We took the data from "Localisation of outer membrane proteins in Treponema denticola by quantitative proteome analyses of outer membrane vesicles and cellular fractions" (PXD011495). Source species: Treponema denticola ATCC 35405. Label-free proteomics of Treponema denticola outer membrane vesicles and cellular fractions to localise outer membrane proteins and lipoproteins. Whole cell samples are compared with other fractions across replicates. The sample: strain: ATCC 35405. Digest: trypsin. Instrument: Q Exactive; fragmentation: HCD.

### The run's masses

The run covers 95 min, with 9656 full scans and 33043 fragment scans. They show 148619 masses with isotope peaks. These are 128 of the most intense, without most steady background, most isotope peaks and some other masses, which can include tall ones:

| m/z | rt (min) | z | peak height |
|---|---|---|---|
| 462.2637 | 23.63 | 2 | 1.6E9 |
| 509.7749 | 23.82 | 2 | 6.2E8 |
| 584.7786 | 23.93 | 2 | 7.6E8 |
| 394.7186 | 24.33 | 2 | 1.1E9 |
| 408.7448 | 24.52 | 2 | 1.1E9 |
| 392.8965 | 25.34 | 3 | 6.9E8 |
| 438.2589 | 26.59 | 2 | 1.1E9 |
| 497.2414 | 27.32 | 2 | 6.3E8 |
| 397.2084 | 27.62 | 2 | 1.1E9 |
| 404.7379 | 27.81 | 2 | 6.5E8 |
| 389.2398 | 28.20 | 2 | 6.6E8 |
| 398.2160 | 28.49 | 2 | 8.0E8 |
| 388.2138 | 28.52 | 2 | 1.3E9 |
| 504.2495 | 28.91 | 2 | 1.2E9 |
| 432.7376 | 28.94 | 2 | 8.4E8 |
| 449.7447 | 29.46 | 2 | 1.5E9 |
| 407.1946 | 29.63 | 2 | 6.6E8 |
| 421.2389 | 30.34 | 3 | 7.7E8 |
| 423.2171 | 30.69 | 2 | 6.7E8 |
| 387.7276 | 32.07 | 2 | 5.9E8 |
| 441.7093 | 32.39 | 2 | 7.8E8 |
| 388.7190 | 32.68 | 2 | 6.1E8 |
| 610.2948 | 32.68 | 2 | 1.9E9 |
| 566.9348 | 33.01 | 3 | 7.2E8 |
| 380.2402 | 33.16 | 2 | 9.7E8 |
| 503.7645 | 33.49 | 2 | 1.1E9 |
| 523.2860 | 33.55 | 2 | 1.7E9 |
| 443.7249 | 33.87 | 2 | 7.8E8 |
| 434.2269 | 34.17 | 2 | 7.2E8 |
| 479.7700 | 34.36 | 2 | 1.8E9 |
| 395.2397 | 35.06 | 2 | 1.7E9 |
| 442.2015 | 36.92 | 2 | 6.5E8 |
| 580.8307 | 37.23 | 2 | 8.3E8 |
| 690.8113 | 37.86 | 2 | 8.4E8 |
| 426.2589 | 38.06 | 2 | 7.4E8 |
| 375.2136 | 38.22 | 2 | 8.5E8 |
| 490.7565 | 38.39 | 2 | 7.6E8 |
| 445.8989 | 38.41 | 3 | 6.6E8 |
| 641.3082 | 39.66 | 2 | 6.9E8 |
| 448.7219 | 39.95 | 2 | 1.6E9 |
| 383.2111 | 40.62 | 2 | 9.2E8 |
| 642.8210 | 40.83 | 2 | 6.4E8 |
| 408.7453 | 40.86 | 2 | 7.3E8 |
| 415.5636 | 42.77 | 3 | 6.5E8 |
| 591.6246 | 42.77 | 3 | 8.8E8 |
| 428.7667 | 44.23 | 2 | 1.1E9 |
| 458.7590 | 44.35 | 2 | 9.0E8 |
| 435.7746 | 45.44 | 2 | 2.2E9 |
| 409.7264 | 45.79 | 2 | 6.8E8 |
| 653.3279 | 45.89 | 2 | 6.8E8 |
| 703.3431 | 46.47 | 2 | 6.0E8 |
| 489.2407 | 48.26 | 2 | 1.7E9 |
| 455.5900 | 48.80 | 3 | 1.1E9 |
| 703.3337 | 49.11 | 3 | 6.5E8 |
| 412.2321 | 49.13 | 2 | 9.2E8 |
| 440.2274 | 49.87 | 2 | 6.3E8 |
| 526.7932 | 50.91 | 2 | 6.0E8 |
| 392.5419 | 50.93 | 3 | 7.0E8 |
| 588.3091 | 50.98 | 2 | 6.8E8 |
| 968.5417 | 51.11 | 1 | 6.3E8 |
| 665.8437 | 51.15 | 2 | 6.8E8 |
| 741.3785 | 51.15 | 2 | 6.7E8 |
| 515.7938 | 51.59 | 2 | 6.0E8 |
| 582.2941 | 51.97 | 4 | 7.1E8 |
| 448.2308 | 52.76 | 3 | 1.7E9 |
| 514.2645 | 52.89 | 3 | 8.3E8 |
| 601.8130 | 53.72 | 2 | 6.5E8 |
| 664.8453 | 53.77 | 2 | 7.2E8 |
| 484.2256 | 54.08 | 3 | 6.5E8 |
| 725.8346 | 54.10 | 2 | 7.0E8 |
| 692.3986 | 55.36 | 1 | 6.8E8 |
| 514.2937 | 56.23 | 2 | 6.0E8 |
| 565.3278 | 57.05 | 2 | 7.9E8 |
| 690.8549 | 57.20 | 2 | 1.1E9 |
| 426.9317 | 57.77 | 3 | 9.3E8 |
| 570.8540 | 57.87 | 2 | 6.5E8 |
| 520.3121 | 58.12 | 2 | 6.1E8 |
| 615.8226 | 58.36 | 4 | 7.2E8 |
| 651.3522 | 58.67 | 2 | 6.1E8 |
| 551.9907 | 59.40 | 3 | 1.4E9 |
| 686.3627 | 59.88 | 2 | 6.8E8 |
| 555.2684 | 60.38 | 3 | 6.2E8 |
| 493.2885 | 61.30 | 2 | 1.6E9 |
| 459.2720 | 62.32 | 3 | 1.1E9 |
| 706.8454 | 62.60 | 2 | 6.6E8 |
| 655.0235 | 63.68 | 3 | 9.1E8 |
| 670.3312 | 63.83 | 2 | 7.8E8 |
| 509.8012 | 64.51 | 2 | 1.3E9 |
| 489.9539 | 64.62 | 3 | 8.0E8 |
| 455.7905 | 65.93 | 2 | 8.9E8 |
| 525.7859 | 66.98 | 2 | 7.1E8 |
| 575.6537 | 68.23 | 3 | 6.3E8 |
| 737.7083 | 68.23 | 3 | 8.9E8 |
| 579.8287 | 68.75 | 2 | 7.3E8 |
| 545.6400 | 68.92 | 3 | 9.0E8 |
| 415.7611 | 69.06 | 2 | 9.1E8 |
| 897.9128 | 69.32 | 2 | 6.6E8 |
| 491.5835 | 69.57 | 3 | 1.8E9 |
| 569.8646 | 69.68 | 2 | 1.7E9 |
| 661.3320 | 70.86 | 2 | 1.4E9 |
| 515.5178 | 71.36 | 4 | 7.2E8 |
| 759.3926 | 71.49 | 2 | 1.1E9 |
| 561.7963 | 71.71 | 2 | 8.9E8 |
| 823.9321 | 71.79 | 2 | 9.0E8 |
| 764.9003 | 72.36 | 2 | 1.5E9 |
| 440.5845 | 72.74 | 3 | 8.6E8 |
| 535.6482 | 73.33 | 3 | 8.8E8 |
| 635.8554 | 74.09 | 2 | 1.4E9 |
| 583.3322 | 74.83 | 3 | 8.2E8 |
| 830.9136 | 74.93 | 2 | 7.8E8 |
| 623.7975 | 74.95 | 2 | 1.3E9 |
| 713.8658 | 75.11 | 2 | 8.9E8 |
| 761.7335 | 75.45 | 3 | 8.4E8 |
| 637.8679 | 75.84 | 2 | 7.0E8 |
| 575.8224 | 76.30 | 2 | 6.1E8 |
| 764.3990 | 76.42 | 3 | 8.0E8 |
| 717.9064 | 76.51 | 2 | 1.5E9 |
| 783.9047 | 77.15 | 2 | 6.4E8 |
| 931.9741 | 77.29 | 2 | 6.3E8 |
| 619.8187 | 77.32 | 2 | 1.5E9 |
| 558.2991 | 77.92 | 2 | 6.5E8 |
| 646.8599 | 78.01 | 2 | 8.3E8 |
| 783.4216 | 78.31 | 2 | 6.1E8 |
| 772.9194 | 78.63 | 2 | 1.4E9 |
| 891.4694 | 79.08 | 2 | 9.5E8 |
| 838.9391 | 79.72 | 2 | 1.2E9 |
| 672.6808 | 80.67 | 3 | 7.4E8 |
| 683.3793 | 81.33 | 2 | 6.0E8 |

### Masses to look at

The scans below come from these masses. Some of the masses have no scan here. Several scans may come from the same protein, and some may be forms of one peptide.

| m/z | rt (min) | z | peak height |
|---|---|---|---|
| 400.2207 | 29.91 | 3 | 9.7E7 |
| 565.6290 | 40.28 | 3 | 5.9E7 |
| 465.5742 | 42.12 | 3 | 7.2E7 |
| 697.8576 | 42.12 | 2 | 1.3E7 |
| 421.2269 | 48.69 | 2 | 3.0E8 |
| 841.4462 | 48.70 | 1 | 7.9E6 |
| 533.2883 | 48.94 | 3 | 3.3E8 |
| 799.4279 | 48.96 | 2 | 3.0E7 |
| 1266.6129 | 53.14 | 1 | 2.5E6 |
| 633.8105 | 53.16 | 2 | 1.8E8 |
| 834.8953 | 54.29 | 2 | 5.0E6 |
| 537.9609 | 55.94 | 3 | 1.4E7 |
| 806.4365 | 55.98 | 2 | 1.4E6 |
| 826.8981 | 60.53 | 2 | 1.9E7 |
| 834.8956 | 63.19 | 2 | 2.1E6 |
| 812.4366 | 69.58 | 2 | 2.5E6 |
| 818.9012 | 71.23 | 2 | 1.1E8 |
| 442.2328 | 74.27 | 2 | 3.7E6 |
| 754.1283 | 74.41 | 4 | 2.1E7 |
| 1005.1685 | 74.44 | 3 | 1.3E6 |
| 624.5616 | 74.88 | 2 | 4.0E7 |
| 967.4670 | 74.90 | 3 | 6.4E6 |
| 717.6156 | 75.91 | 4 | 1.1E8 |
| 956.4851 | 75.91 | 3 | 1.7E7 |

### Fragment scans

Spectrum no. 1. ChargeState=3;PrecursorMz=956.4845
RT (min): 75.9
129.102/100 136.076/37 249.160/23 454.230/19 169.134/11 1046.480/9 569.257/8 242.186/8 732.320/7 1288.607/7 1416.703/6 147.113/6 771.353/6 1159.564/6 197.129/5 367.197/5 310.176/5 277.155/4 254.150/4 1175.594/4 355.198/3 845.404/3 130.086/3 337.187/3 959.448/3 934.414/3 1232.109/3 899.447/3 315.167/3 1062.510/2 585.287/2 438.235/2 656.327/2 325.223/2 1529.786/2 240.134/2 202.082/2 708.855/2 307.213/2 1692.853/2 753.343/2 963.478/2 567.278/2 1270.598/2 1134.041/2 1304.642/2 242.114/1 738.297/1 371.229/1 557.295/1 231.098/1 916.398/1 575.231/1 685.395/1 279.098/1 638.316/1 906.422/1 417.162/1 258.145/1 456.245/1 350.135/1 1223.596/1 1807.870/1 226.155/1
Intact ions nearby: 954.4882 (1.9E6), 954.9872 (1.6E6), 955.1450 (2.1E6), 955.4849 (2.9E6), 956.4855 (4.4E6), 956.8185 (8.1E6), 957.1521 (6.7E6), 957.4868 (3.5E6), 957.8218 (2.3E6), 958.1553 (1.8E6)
Peak annotations: 147.11 is y1 +K, 310.18 is y2 +Y, 367.20 is y3 +G, 454.23 is y4 +S, 569.26 is y5 +D, 732.32 is y6 +Y, 845.40 is y7 +L, 959.45 is y8 +N, 1046.48 is y9 +S, 1159.56 is y10 +I, 1288.61 is y11 +E, 1416.70 is y12 +K, 708.86 is y12++, 1529.79 is y13 +I, 1692.85 is y14 +Y, 1807.87 is y15 +D, 1134.04 is y20++, 1232.11 is y22++ +PV, 277.16 is b2 +YL, 1175.59 is b11, 129.10 is y1-H2O, 130.09 is y1-NH3, 1270.60 is y11-H2O, 1223.60 is y22-NH3++, 249.16 is a2, 169.13 is internal PV-CO, 197.13 is internal PV, 202.08 is internal SN, 226.16 is internal KP, 231.10 is internal TE, 240.13 is internal KE-H2O, 242.19 is internal LK, 254.15 is internal PVG, 258.15 is internal KE, 279.10 is internal DY, 315.17 is internal ISN, 325.22 is internal KPV, 350.14 is internal ADY, 355.20 is internal PVGT, 371.23 is internal IKE, 417.16 is internal TEAD, 456.25 is internal PVGTT, 585.29 is internal PVGTTE, 136.08 is immonium Y
Candidate: YLKPVGTTEADYIKEISNLYDSGYK
How sure: confident, 99%

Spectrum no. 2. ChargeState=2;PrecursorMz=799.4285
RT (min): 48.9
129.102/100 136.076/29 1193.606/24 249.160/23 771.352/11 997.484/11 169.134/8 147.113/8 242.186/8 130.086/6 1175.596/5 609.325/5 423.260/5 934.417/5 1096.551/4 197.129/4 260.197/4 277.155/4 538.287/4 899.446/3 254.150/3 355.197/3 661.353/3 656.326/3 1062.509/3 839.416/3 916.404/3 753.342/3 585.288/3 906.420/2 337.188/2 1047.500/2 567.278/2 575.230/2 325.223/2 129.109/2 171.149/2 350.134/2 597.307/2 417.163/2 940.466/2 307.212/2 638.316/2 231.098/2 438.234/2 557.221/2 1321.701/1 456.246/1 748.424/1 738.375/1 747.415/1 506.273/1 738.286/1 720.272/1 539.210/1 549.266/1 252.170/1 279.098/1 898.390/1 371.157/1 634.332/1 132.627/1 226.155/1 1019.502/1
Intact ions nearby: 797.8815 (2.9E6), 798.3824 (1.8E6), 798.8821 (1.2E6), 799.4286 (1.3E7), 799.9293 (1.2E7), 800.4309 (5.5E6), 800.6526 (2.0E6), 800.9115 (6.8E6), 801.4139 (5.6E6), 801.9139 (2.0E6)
Relative to scan 1, this peptide measures about 1269.59 Da lighter. Recurring here: that scan's b2, b11 and y1. Moved by the same mass, divided by the ion's charge: that scan's y13 to 260.20 (y2 here), y14 to 423.26 (y3 here), y15 to 538.29 (y4 here), y22++ to 597.31 (y11++ here).
Peak annotations: 147.11 is y1 +K, 260.20 is y2 +I, 423.26 is y3 +Y, 538.29 is y4 +D, 609.33 is y5 +A, 738.38 is y6 +E, 839.42 is y7 +T, 940.47 is y8 +T, 997.48 is y9 +G, 1096.55 is y10 +V, 1193.61 is y11 +P, 597.31 is y11++, 1321.70 is y12 +K, 661.35 is y12++, 277.16 is b2 +YL, 1175.60 is b11, 129.10 is y1-H2O, 130.09 is y1-NH3, 242.19 is y2-H2O, 249.16 is a2, 169.13 is internal PV-CO, 197.13 is internal PV, 226.16 is internal KP, 231.10 is internal TE, 254.15 is internal PVG, 279.10 is internal DY, 325.22 is internal KPV, 350.13 is internal ADY, 355.20 is internal PVGT, 417.16 is internal TEAD, 456.25 is internal PVGTT, 585.29 is internal PVGTTE, 136.08 is immonium Y
Candidate: YLKPVGTTEADYIK
How sure: confident, 99%

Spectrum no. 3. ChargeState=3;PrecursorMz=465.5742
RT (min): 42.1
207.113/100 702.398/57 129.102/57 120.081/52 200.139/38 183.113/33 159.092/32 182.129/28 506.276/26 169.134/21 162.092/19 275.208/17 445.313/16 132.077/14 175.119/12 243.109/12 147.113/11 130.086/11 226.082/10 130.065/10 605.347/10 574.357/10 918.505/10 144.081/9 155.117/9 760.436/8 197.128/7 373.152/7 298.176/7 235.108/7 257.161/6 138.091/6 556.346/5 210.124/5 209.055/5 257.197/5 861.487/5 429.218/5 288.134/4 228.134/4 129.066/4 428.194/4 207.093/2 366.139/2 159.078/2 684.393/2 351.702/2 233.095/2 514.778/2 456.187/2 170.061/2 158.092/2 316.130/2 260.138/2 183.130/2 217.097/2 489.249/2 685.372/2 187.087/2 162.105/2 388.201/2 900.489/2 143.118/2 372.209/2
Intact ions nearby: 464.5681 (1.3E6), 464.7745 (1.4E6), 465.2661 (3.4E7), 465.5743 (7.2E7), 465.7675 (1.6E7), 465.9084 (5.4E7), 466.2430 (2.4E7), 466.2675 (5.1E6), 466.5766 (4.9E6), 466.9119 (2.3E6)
Peak annotations: 147.11 is y1 +K, 275.21 is y2 +K, 445.31 is y4 +GI, 574.36 is y5 +E, 760.44 is y6 +W, 861.49 is y7 +T, 918.51 is y8 +G, 235.11 is b2 +SF, 129.10 is y1-H2O, 130.09 is y1-NH3, 257.20 is y2-H2O, 556.35 is y5-H2O, 372.21 is y6-NH3++, 900.49 is y8-H2O, 514.78 is y9-H2O++, 217.10 is b2-H2O, 207.11 is a2, 373.15 is internal WEG, 120.08 is immonium F, 159.09 is immonium W
Candidate: SFNQGTWEGIKK
How sure: confident, 99%

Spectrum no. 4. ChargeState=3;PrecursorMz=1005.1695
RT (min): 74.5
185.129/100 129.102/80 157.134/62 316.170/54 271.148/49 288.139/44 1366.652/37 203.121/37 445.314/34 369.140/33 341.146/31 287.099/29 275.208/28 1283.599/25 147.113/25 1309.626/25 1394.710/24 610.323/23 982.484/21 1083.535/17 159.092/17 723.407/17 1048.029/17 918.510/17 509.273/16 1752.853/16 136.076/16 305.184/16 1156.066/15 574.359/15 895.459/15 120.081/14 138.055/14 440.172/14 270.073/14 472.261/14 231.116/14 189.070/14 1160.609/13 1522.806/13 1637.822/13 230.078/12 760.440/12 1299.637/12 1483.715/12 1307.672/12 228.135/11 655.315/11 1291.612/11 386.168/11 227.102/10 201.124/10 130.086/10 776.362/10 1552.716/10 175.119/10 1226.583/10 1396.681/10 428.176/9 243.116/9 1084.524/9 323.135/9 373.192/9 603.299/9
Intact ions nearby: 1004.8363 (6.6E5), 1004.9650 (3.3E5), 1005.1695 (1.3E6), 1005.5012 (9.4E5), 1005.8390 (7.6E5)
Peak annotations: 147.11 is y1 +K, 275.21 is y2 +K, 445.31 is y4 +GI, 574.36 is y5 +E, 760.44 is y6 +W, 918.51 is y8 +GT, 1160.61 is y10 +NQ, 1307.67 is y11 +F, 1394.71 is y12 +S, 1522.81 is y13 +K, 1637.82 is y14 +D, 1752.85 is y15 +D, 1048.03 is y19++, 1156.07 is y21++ +TD, 1299.64 is y24++ +GMV, 185.13 is b2 +AL, 316.17 is b3 +M, 472.26 is b5 +VG, 603.30 is b6 +M, 129.10 is y1-H2O, 130.09 is y1-NH3, 157.13 is a2, 189.07 is internal GM, 201.12 is internal VT, 203.12 is internal MV-CO, 231.12 is internal MV, 288.14 is internal MVG, 120.08 is immonium F, 159.09 is immonium W
Candidate: ALMVGMVTDAGTIDDKSFNQGTWEGIKK with an M+1 precursor
How sure: confident, 99%

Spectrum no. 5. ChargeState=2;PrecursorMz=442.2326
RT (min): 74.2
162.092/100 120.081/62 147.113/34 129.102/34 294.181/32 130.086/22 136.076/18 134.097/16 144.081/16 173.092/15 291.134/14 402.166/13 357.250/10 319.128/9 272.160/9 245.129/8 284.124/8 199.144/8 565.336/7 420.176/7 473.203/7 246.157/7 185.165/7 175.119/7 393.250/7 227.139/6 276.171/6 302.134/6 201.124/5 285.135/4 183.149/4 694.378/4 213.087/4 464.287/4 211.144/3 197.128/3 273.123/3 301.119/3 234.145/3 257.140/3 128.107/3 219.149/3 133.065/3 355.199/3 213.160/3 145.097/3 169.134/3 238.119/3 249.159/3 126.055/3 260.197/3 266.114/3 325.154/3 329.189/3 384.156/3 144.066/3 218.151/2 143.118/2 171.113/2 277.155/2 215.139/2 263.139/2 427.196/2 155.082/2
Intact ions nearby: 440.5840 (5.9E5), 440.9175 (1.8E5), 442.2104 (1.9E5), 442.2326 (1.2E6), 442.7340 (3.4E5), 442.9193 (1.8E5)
Peak annotations: 147.11 is y1 +K, 294.18 is y2 +F, 393.25 is y3 +V, 464.29 is y4 +A, 565.34 is y5 +T, 694.38 is y6 +E, 319.13 is b2 +[Acetyl]-FE, 420.18 is b3 +T, 129.10 is y1-H2O, 130.09 is y1-NH3, 276.17 is y2-H2O, 277.16 is y2-NH3, 301.12 is b2-H2O, 402.17 is b3-H2O, 473.20 is b4-H2O, 162.09 is a1, 291.13 is a2, 143.12 is internal AV-CO, 145.10 is internal TA-CO, 155.08 is internal TA-H2O, 171.11 is internal AV, 173.09 is internal TA, 272.16 is internal TAV, 284.12 is internal ETA-H2O, 302.13 is internal ETA, 120.08 is immonium F
Candidate: [Acetyl]-FETAVFK
How sure: probable, 90%

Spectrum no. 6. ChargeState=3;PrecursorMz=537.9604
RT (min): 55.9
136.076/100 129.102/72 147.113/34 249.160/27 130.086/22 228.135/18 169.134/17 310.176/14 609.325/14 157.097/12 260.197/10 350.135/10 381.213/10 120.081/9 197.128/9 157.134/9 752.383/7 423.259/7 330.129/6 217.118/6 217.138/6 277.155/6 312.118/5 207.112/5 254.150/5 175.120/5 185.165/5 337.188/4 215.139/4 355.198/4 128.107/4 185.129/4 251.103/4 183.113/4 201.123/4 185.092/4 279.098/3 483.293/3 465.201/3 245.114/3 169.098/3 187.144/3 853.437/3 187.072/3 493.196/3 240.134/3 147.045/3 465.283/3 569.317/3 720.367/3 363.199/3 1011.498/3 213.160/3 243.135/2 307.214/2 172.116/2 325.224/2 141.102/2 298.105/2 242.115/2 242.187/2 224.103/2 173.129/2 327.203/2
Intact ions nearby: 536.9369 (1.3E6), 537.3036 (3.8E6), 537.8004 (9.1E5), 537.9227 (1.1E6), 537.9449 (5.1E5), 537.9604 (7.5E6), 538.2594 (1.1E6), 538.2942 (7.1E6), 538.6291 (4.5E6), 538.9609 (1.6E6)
Relative to scan 2, the neutral mass is about 14.02 Da heavier. Shared peaks include scan 2's b2, y1, y2, y3 and y5. Shifted by that mass: that scan's y6 to 752.38, y7 to 853.44, y9 to 1011.50.
Peak annotations: 147.11 is y1 +K, 260.20 is y2 +I, 423.26 is y3 +Y, 609.33 is y5 +AD, 752.38 is y6 +E[Methyl], 853.44 is y7 +T, 1011.50 is y9 +GT, 277.16 is b2 +YL, 129.10 is y1-H2O, 130.09 is y1-NH3, 242.19 is y2-H2O, 249.16 is a2, 157.10 is internal VG, 169.13 is internal PV-CO, 187.07 is internal AD, 197.13 is internal PV, 217.12 is internal TE[Methyl]-CO, 245.11 is internal TE[Methyl], 251.10 is internal DY-CO, 254.15 is internal PVG, 279.10 is internal DY, 312.12 is internal E[Methyl]AD-H2O, 325.22 is internal KPV, 330.13 is internal E[Methyl]AD, 350.14 is internal ADY, 355.20 is internal PVGT, 493.20 is internal E[Methyl]ADY, 136.08 is immonium Y
Candidate: YLKPVGTTE[Methyl]ADYIK
How sure: probable, 90%

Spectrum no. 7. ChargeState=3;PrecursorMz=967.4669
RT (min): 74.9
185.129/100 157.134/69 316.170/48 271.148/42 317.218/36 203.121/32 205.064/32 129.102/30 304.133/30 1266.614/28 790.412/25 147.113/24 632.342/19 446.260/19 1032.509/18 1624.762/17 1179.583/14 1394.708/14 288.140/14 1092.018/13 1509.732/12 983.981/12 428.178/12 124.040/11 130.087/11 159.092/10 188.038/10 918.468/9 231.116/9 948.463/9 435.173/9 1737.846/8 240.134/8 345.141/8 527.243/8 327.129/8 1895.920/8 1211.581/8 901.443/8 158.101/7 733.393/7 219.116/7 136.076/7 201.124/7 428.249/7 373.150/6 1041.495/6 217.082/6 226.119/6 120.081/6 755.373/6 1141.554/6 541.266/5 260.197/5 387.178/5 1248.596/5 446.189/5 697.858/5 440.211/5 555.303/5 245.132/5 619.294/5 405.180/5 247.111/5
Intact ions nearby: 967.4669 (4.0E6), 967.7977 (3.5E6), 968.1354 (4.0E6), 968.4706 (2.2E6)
Peak annotations: 147.11 is y1 +K, 260.20 is y2 +I, 317.22 is y3 +G, 446.26 is y4 +E, 632.34 is y5 +W, 733.39 is y6 +T, 790.41 is y7 +G, 918.47 is y8 +Q, 1032.51 is y9 +N, 1179.58 is y10 +F, 1266.61 is y11 +S, 1394.71 is y12 +K, 697.86 is y12++, 1509.73 is y13 +D, 755.37 is y13++, 1624.76 is y14 +D, 1737.85 is y15 +I, 1895.92 is y17 +GT, 948.46 is y17++, 983.98 is y18++ +A, 1041.50 is y19++ +D, 1092.02 is y20++ +T, 1141.55 is y21++ +V, 185.13 is b2 +AL, 316.17 is b3 +M, 619.29 is b6 +VGM[Oxidation], 129.10 is y1-H2O, 130.09 is y1-NH3, 428.25 is y4-H2O, 901.44 is y8-NH3, 1248.60 is y11-H2O, 157.13 is a2, 201.12 is internal VT, 203.12 is internal MV-CO, 205.06 is internal GM[Oxidation], 217.08 is internal TD, 219.12 is internal M[Oxidation]V-CO, 231.12 is internal MV, 245.13 is internal LM, 247.11 is internal M[Oxidation]V, 288.14 is internal MVG, 304.13 is internal VGM[Oxidation], 345.14 is internal TDAG, 373.15 is internal WEG, 405.18 is internal GM[Oxidation]VT, 435.17 is internal MVGM[Oxidation], 446.19 is internal DDKS, 120.08 is immonium F, 159.09 is immonium W
Candidate: ALMVGM[Oxidation]VTDAGTIDDKSFNQGTWEGIK
How sure: confident, 99%

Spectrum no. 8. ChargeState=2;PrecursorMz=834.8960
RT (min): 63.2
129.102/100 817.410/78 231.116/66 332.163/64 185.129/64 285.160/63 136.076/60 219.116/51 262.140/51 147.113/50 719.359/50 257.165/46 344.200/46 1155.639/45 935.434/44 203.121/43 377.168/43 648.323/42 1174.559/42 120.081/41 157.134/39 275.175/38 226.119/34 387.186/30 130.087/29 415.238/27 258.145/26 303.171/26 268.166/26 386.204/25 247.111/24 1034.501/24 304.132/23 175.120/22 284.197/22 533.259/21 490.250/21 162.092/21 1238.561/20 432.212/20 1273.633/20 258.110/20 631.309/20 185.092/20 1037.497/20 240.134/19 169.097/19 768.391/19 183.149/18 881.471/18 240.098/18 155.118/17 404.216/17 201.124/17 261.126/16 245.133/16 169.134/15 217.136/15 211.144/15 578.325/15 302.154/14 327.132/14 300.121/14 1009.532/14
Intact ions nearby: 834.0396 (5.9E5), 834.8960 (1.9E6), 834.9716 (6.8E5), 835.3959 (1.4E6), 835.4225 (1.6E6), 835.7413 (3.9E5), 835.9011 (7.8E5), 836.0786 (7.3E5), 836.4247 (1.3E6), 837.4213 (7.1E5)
Peak annotations: 147.11 is y1 +K, 262.14 is y2 +D, 377.17 is y3 +D, 490.25 is y4 +I, 648.32 is y6 +GT, 719.36 is y7 +A, 935.43 is y9 +TD, 1034.50 is y10 +V, 1238.56 is y12 +GM[Oxidation], 185.13 is b2 +AL, 332.16 is b3 +M[Oxidation], 129.10 is y1-H2O, 130.09 is y1-NH3, 1174.56 is y12-CH4SO, 1273.63 is y13-CH4SO, 268.17 is b3-CH4SO, 157.13 is a2, 304.13 is internal M[Oxidation]VG, 387.19 is internal VTDA
Candidate: ALM[Oxidation]VGM[Oxidation]VTDAGTIDDK
How sure: confident, 99%

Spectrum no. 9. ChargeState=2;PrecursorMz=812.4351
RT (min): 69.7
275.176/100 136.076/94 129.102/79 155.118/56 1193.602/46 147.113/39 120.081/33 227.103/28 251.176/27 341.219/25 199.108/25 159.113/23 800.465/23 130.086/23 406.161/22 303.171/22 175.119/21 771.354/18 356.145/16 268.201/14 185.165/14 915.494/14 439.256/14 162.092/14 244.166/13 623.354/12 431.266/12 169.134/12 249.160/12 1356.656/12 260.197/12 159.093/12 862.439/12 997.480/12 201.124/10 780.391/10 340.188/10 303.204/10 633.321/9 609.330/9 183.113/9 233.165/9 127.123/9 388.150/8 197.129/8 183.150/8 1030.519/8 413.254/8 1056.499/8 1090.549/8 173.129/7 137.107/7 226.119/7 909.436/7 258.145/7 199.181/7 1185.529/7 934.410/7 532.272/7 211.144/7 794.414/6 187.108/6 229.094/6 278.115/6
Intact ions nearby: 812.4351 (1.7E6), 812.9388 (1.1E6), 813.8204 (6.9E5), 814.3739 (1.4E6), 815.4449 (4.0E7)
Peak annotations: 147.11 is y1 +K, 260.20 is y2 +I, 609.33 is y5 +ADY, 997.48 is y9, 1193.60 is y11 +PV, 303.17 is b2 +[Delta:H(2)C(2)]-YL, 431.27 is b3 +K, 129.10 is y1-H2O, 130.09 is y1-NH3, 413.25 is b3-H2O, 162.09 is a1, 275.18 is a2, 258.15 is internal VGT, 136.08 is immonium Y
Candidate: [Delta:H(2)C(2)]-YLKPVGTTEADYIK
How sure: unlikely, 35%

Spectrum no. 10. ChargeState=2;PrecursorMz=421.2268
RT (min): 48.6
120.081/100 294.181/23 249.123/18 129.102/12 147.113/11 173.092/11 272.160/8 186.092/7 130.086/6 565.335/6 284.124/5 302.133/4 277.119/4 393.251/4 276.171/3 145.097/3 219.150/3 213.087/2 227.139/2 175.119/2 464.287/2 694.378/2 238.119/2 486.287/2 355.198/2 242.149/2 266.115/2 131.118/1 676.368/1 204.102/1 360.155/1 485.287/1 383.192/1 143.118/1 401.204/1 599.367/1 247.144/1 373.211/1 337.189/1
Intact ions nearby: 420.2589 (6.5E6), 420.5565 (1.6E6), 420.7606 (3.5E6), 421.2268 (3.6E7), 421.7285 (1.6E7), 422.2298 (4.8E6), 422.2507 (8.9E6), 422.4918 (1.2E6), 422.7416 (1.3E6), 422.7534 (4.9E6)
Relative to scan 5, the neutral mass is about 42.01 Da lighter. Shared peaks include that scan's y1, y2, y3, y4, y5 and y6. Moved by the same mass: that scan's b2 to 277.12.
Peak annotations: 147.11 is y1 +K, 294.18 is y2 +F, 393.25 is y3 +V, 464.29 is y4 +A, 565.34 is y5 +T, 694.38 is y6 +E, 277.12 is b2 +FE, 129.10 is y1-H2O, 130.09 is y1-NH3, 276.17 is y2-H2O, 676.37 is y6-H2O, 360.16 is b3-H2O, 249.12 is a2, 145.10 is internal TA-CO, 173.09 is internal TA, 219.15 is internal VF-CO, 247.14 is internal VF, 272.16 is internal TAV, 284.12 is internal ETA-H2O, 302.13 is internal ETA, 401.20 is internal ETAV, 120.08 is immonium F
Candidate: FETAVFK
How sure: confident, 99%

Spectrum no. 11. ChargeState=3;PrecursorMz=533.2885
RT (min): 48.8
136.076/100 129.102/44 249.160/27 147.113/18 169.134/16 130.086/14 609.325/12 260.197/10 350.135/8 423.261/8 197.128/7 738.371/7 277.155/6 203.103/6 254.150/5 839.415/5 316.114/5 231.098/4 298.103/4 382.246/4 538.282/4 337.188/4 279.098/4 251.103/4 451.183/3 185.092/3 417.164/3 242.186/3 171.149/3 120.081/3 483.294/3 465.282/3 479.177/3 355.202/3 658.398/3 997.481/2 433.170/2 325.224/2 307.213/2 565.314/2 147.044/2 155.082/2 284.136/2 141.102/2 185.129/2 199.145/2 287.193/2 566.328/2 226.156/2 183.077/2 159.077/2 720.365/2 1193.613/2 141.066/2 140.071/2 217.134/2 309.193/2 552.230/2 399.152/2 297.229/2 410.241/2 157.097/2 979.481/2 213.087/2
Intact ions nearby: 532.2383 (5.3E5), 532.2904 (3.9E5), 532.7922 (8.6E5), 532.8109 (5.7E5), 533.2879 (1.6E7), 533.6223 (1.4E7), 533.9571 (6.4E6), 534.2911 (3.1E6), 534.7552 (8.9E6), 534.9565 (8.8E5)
The same neutral mass as scan 2, in a different charge state and at about the same time. The peaks in common include scan 2's y1, y2, y3, y5, y6, y7, y9 and y11.
Peak annotations: 147.11 is y1 +K, 260.20 is y2 +I, 423.26 is y3 +Y, 609.33 is y5 +AD, 738.37 is y6 +E, 839.42 is y7 +T, 997.48 is y9 +GT, 1193.61 is y11 +PV, 277.16 is b2 +YL, 658.40 is b6, 129.10 is y1-H2O, 130.09 is y1-NH3, 242.19 is y2-H2O, 979.48 is y9-H2O, 249.16 is a2, 141.07 is internal GT-H2O, 157.10 is internal VG, 159.08 is internal GT, 169.13 is internal PV-CO, 185.09 is internal TT-H2O, 197.13 is internal PV, 203.10 is internal TT, 213.09 is internal TE-H2O, 226.16 is internal KP, 231.10 is internal TE, 251.10 is internal DY-CO, 254.15 is internal PVG, 279.10 is internal DY, 298.10 is internal EAD-H2O, 316.11 is internal EAD, 325.22 is internal KPV, 350.14 is internal ADY, 382.25 is internal KPVG, 417.16 is internal TEAD, 479.18 is internal EADY, 136.08 is immonium Y
Candidate: YLKPVGTTEADYIK
How sure: confident, 99%

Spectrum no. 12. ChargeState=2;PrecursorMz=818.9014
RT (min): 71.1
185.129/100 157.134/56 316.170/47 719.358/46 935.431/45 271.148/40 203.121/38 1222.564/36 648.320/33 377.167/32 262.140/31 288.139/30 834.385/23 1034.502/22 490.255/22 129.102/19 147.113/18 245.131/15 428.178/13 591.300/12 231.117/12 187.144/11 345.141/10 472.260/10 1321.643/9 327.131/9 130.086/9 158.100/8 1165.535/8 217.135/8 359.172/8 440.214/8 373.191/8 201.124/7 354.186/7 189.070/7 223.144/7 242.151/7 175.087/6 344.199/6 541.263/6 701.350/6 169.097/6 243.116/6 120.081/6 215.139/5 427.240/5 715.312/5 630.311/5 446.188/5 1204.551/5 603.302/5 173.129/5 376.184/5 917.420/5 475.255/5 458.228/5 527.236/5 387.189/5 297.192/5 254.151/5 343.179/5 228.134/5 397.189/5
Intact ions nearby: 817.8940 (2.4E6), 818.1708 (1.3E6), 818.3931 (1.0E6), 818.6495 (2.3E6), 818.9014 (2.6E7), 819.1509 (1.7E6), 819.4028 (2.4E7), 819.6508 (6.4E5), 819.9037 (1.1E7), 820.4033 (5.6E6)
Relative to scan 8, this peptide measures about 31.99 Da lighter. The peaks in common include scan 8's y1, y2, y3, y4, y6, y7, y9 and y10.
Peak annotations: 147.11 is y1 +K, 262.14 is y2 +D, 377.17 is y3 +D, 490.26 is y4 +I, 591.30 is y5 +T, 648.32 is y6 +G, 719.36 is y7 +A, 834.39 is y8 +D, 935.43 is y9 +T, 1034.50 is y10 +V, 1165.54 is y11 +M, 1222.56 is y12 +G, 1321.64 is y13 +V, 185.13 is b2 +AL, 316.17 is b3 +M, 472.26 is b5 +VG, 603.30 is b6 +M, 129.10 is y1-H2O, 130.09 is y1-NH3, 630.31 is y6-H2O, 701.35 is y7-H2O, 917.42 is y9-H2O, 1204.55 is y12-H2O, 157.13 is a2, 173.13 is internal VT-CO, 187.14 is internal TI-CO, 189.07 is internal GM, 201.12 is internal VT, 203.12 is internal MV-CO, 215.14 is internal TI, 217.14 is internal LM-CO, 231.12 is internal MV, 245.13 is internal LM, 288.14 is internal MVG, 344.20 is internal LMV, 345.14 is internal TDAG, 387.19 is internal VTDA
Candidate: ALMVGMVTDAGTIDDK
How sure: confident, 99%

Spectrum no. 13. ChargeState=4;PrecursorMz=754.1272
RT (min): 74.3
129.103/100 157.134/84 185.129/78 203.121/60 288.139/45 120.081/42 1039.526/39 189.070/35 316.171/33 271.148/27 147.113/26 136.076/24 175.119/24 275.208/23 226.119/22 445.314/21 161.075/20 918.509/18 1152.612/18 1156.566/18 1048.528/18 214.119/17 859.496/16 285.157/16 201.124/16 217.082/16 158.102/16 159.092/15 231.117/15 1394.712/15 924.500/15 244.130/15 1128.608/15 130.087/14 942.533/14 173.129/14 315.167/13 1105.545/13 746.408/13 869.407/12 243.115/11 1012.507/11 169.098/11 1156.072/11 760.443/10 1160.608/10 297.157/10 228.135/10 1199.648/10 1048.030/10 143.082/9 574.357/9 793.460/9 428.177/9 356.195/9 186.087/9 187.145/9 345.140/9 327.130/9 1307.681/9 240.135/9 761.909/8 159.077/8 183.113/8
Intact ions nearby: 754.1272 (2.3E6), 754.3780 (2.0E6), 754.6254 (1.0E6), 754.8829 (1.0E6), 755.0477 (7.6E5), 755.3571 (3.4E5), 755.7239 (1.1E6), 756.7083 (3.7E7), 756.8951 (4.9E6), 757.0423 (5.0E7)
Peak annotations: 147.11 is y1 +K, 275.21 is y2 +K, 445.31 is y4 +GI, 574.36 is y5 +E, 760.44 is y6 +W, 918.51 is y8 +GT, 1160.61 is y10 +NQ, 1307.68 is y11 +F, 1394.71 is y12 +S, 761.91 is y13++ +K, 1012.51 is y18++, 1048.03 is y19++ +A, 1105.55 is y20++ +D, 1156.07 is y21++ +T, 185.13 is b2 +AL, 316.17 is b3 +M, 129.10 is y1-H2O, 130.09 is y1-NH3, 1039.53 is y19-NH3++, 157.13 is a2, 288.14 is internal MVG, 345.14 is internal TDAG, 120.08 is immonium F, 159.09 is immonium W, 1048.53 is y19++ M+1, 1156.57 is y21++ M+1
Candidate: ALMVGMVTDAGTIDDKSFNQGTWEGIKK with an M+1 precursor
How sure: confident, 99%

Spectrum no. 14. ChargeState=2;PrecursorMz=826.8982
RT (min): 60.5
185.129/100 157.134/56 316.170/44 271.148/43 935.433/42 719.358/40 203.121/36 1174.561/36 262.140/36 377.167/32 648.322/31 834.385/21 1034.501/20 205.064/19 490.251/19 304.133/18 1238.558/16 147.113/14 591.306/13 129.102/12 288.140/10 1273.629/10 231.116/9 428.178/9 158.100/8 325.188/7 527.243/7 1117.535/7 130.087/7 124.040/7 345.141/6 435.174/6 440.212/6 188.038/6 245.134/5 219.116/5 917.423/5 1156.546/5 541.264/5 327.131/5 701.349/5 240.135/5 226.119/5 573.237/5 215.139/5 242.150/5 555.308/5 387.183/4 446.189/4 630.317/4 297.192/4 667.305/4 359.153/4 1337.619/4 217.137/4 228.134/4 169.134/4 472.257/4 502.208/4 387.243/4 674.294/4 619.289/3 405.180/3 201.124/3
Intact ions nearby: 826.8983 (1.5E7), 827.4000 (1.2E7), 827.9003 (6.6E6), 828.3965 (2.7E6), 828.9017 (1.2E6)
Against scan 8, the neutral mass is about 16.00 Da lighter. Shared peaks include that scan's y2, y3, y4, y6, y7, y9, y10 and y12. Moved by the same mass: that scan's b3 to 316.17.
Peak annotations: 147.11 is y1 +K, 262.14 is y2 +D, 377.17 is y3 +D, 490.25 is y4 +I, 648.32 is y6 +GT, 719.36 is y7 +A, 834.39 is y8 +D, 935.43 is y9 +T, 1034.50 is y10 +V, 1238.56 is y12 +GM[Oxidation], 1337.62 is y13 +V, 185.13 is b2 +AL, 316.17 is b3 +M, 472.26 is b5 +VG, 619.29 is b6 +M[Oxidation], 129.10 is y1-H2O, 130.09 is y1-NH3, 359.15 is y3-H2O, 701.35 is y7-H2O, 917.42 is y9-H2O, 1117.54 is y11-CH4SO, 1174.56 is y12-CH4SO, 1273.63 is y13-CH4SO, 157.13 is a2, 201.12 is internal VT, 203.12 is internal MV-CO, 205.06 is internal GM[Oxidation], 215.14 is internal TI, 217.14 is internal LM-CO, 231.12 is internal MV, 245.13 is internal LM, 288.14 is internal MVG, 304.13 is internal VGM[Oxidation], 345.14 is internal TDAG, 405.18 is internal GM[Oxidation]VT, 435.17 is internal MVGM[Oxidation]
Candidate: ALMVGM[Oxidation]VTDAGTIDDK
How sure: confident, 99%

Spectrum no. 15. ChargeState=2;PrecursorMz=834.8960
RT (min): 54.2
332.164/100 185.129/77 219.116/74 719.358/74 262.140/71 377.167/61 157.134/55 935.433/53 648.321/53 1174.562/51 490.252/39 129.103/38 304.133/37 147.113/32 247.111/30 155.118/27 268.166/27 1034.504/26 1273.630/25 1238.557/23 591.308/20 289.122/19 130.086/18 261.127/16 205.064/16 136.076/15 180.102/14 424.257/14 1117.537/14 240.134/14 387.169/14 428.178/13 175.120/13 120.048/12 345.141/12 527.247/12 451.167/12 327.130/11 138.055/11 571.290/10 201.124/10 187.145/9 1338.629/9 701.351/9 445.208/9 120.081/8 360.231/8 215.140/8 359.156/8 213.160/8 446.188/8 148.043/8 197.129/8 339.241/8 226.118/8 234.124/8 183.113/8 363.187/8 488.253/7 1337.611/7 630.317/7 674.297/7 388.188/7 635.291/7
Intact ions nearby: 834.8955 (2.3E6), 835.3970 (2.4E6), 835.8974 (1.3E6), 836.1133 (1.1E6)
The same precursor as scan 8, but 9 min earlier. The peaks in common include that scan's y2, y3, y4, y6, y7, y9, y10 and y12.
Peak annotations: 147.11 is y1 +K, 262.14 is y2 +D, 377.17 is y3 +D, 490.25 is y4 +I, 648.32 is y6 +GT, 719.36 is y7 +A, 935.43 is y9 +TD, 1034.50 is y10 +V, 1238.56 is y12 +GM[Oxidation], 185.13 is b2 +AL, 332.16 is b3 +M[Oxidation], 488.25 is b5 +VG, 635.29 is b6 +M[Oxidation], 129.10 is y1-H2O, 130.09 is y1-NH3, 359.16 is y3-H2O, 701.35 is y7-H2O, 1117.54 is y11-CH4SO, 1174.56 is y12-CH4SO, 1273.63 is y13-CH4SO, 268.17 is b3-CH4SO, 424.26 is b5-CH4SO, 571.29 is b6-CH4SO, 157.13 is a2, 183.11 is internal VT-H2O, 187.15 is internal TI-CO, 197.13 is internal TI-H2O, 201.12 is internal VT, 205.06 is internal GM[Oxidation], 215.14 is internal TI, 219.12 is internal M[Oxidation]V-CO, 247.11 is internal M[Oxidation]V, 261.13 is internal LM[Oxidation], 304.13 is internal M[Oxidation]VG, 345.14 is internal TDAG, 451.17 is internal M[Oxidation]VGM[Oxidation]
Candidate: ALM[Oxidation]VGM[Oxidation]VTDAGTIDDK
How sure: confident, 99%

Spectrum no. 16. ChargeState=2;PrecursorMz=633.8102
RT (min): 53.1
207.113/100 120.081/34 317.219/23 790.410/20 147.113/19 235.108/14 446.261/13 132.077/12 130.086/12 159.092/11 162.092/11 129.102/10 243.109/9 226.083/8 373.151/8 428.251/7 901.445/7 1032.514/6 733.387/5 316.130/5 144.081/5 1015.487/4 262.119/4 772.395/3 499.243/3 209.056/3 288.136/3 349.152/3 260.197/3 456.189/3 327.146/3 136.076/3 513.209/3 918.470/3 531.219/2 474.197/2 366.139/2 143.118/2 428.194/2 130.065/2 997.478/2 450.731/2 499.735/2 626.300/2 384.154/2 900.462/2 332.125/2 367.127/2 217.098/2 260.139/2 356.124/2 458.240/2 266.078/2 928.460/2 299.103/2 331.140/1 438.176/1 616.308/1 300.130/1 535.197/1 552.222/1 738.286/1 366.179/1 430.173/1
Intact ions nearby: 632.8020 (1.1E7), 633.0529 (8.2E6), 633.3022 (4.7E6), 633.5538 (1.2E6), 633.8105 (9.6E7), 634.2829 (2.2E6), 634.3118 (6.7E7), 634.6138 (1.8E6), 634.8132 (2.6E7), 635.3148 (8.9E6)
Relative to scan 3, the neutral mass is about 128.09 Da lighter. Shared peaks include scan 3's b2 and y1. Shifted by that mass: scan 3's y4 to 317.22 (y3 here), y5 to 446.26 (y4 here), y7 to 733.39 (y6 here), y8 to 790.41 (y7 here).
Peak annotations: 147.11 is y1 +K, 260.20 is y2 +I, 317.22 is y3 +G, 446.26 is y4 +E, 733.39 is y6 +TW, 790.41 is y7 +G, 918.47 is y8 +Q, 1032.51 is y9 +N, 235.11 is b2 +SF, 349.15 is b3 +N, 129.10 is y1-H2O, 130.09 is y1-NH3, 428.25 is y4-H2O, 772.40 is y7-H2O, 900.46 is y8-H2O, 901.45 is y8-NH3, 450.73 is y8-H2O++, 1015.49 is y9-NH3, 217.10 is b2-H2O, 331.14 is b3-H2O, 332.13 is b3-NH3, 207.11 is a2, 243.11 is internal NQ, 260.14 is internal TW-CO, 262.12 is internal FN, 288.14 is internal TW, 300.13 is internal NQG, 316.13 is internal WE, 373.15 is internal WEG, 474.20 is internal GTWE, 120.08 is immonium F, 159.09 is immonium W
Candidate: SFNQGTWEGIK
How sure: confident, 99%

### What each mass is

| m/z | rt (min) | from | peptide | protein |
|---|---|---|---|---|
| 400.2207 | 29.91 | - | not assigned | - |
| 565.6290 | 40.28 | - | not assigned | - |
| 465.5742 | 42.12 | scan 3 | SFNQGTWEGIKK | Membrane lipoprotein TmpC, putative (Q73LB5) |
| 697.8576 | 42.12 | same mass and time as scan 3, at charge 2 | SFNQGTWEGIKK | Membrane lipoprotein TmpC, putative (Q73LB5) |
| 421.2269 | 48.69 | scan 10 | FETAVFK | Membrane lipoprotein TmpC, putative (Q73LB5) |
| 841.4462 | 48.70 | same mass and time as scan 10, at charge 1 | FETAVFK | Membrane lipoprotein TmpC, putative (Q73LB5) |
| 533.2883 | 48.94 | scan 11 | YLKPVGTTEADYIK | Membrane lipoprotein TmpC, putative (Q73LB5) |
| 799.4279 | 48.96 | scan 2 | YLKPVGTTEADYIK | Membrane lipoprotein TmpC, putative (Q73LB5) |
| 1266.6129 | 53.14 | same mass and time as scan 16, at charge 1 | SFNQGTWEGIK | Membrane lipoprotein TmpC, putative (Q73LB5) |
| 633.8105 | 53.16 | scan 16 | SFNQGTWEGIK | Membrane lipoprotein TmpC, putative (Q73LB5) |
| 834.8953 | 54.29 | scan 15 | ALM[Oxidation]VGM[Oxidation]VTDAGTIDDK | Membrane lipoprotein TmpC, putative (Q73LB5) |
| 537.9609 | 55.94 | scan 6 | YLKPVGTTE[Methyl]ADYIK | Membrane lipoprotein TmpC, putative (Q73LB5) |
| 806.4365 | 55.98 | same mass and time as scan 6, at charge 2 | YLKPVGTTE[Methyl]ADYIK | Membrane lipoprotein TmpC, putative (Q73LB5) |
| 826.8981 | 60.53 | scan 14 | ALMVGM[Oxidation]VTDAGTIDDK | Membrane lipoprotein TmpC, putative (Q73LB5) |
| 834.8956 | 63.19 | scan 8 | ALM[Oxidation]VGM[Oxidation]VTDAGTIDDK | Membrane lipoprotein TmpC, putative (Q73LB5) |
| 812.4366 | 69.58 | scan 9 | [Delta:H(2)C(2)]-YLKPVGTTEADYIK (only a guess) | Membrane lipoprotein TmpC, putative (Q73LB5), if the peptide is right |
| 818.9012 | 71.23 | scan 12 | ALMVGMVTDAGTIDDK | Membrane lipoprotein TmpC, putative (Q73LB5) |
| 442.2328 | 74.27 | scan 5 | [Acetyl]-FETAVFK | Membrane lipoprotein TmpC, putative (Q73LB5) |
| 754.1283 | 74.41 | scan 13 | ALMVGMVTDAGTIDDKSFNQGTWEGIKK with an M+1 precursor | Membrane lipoprotein TmpC, putative (Q73LB5) |
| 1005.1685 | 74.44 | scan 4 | ALMVGMVTDAGTIDDKSFNQGTWEGIKK with an M+1 precursor | Membrane lipoprotein TmpC, putative (Q73LB5) |
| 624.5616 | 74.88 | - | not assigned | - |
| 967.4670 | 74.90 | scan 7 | ALMVGM[Oxidation]VTDAGTIDDKSFNQGTWEGIK | Membrane lipoprotein TmpC, putative (Q73LB5) |
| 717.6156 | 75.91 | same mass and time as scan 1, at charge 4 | YLKPVGTTEADYIKEISNLYDSGYK | Membrane lipoprotein TmpC, putative (Q73LB5) |
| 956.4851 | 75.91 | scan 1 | YLKPVGTTEADYIKEISNLYDSGYK | Membrane lipoprotein TmpC, putative (Q73LB5) |

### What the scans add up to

- Scans 1, 2, 3, 4, 5, 6, 7, 8, 10, 11, 12, 13, 14, 15 and 16: 8 peptides of Membrane lipoprotein TmpC, putative (TDE_1950, Q73LB5). These scans cover residues 29-56, 67-91 and 100-106 of its 357 residues. Scan 9 may belong here too.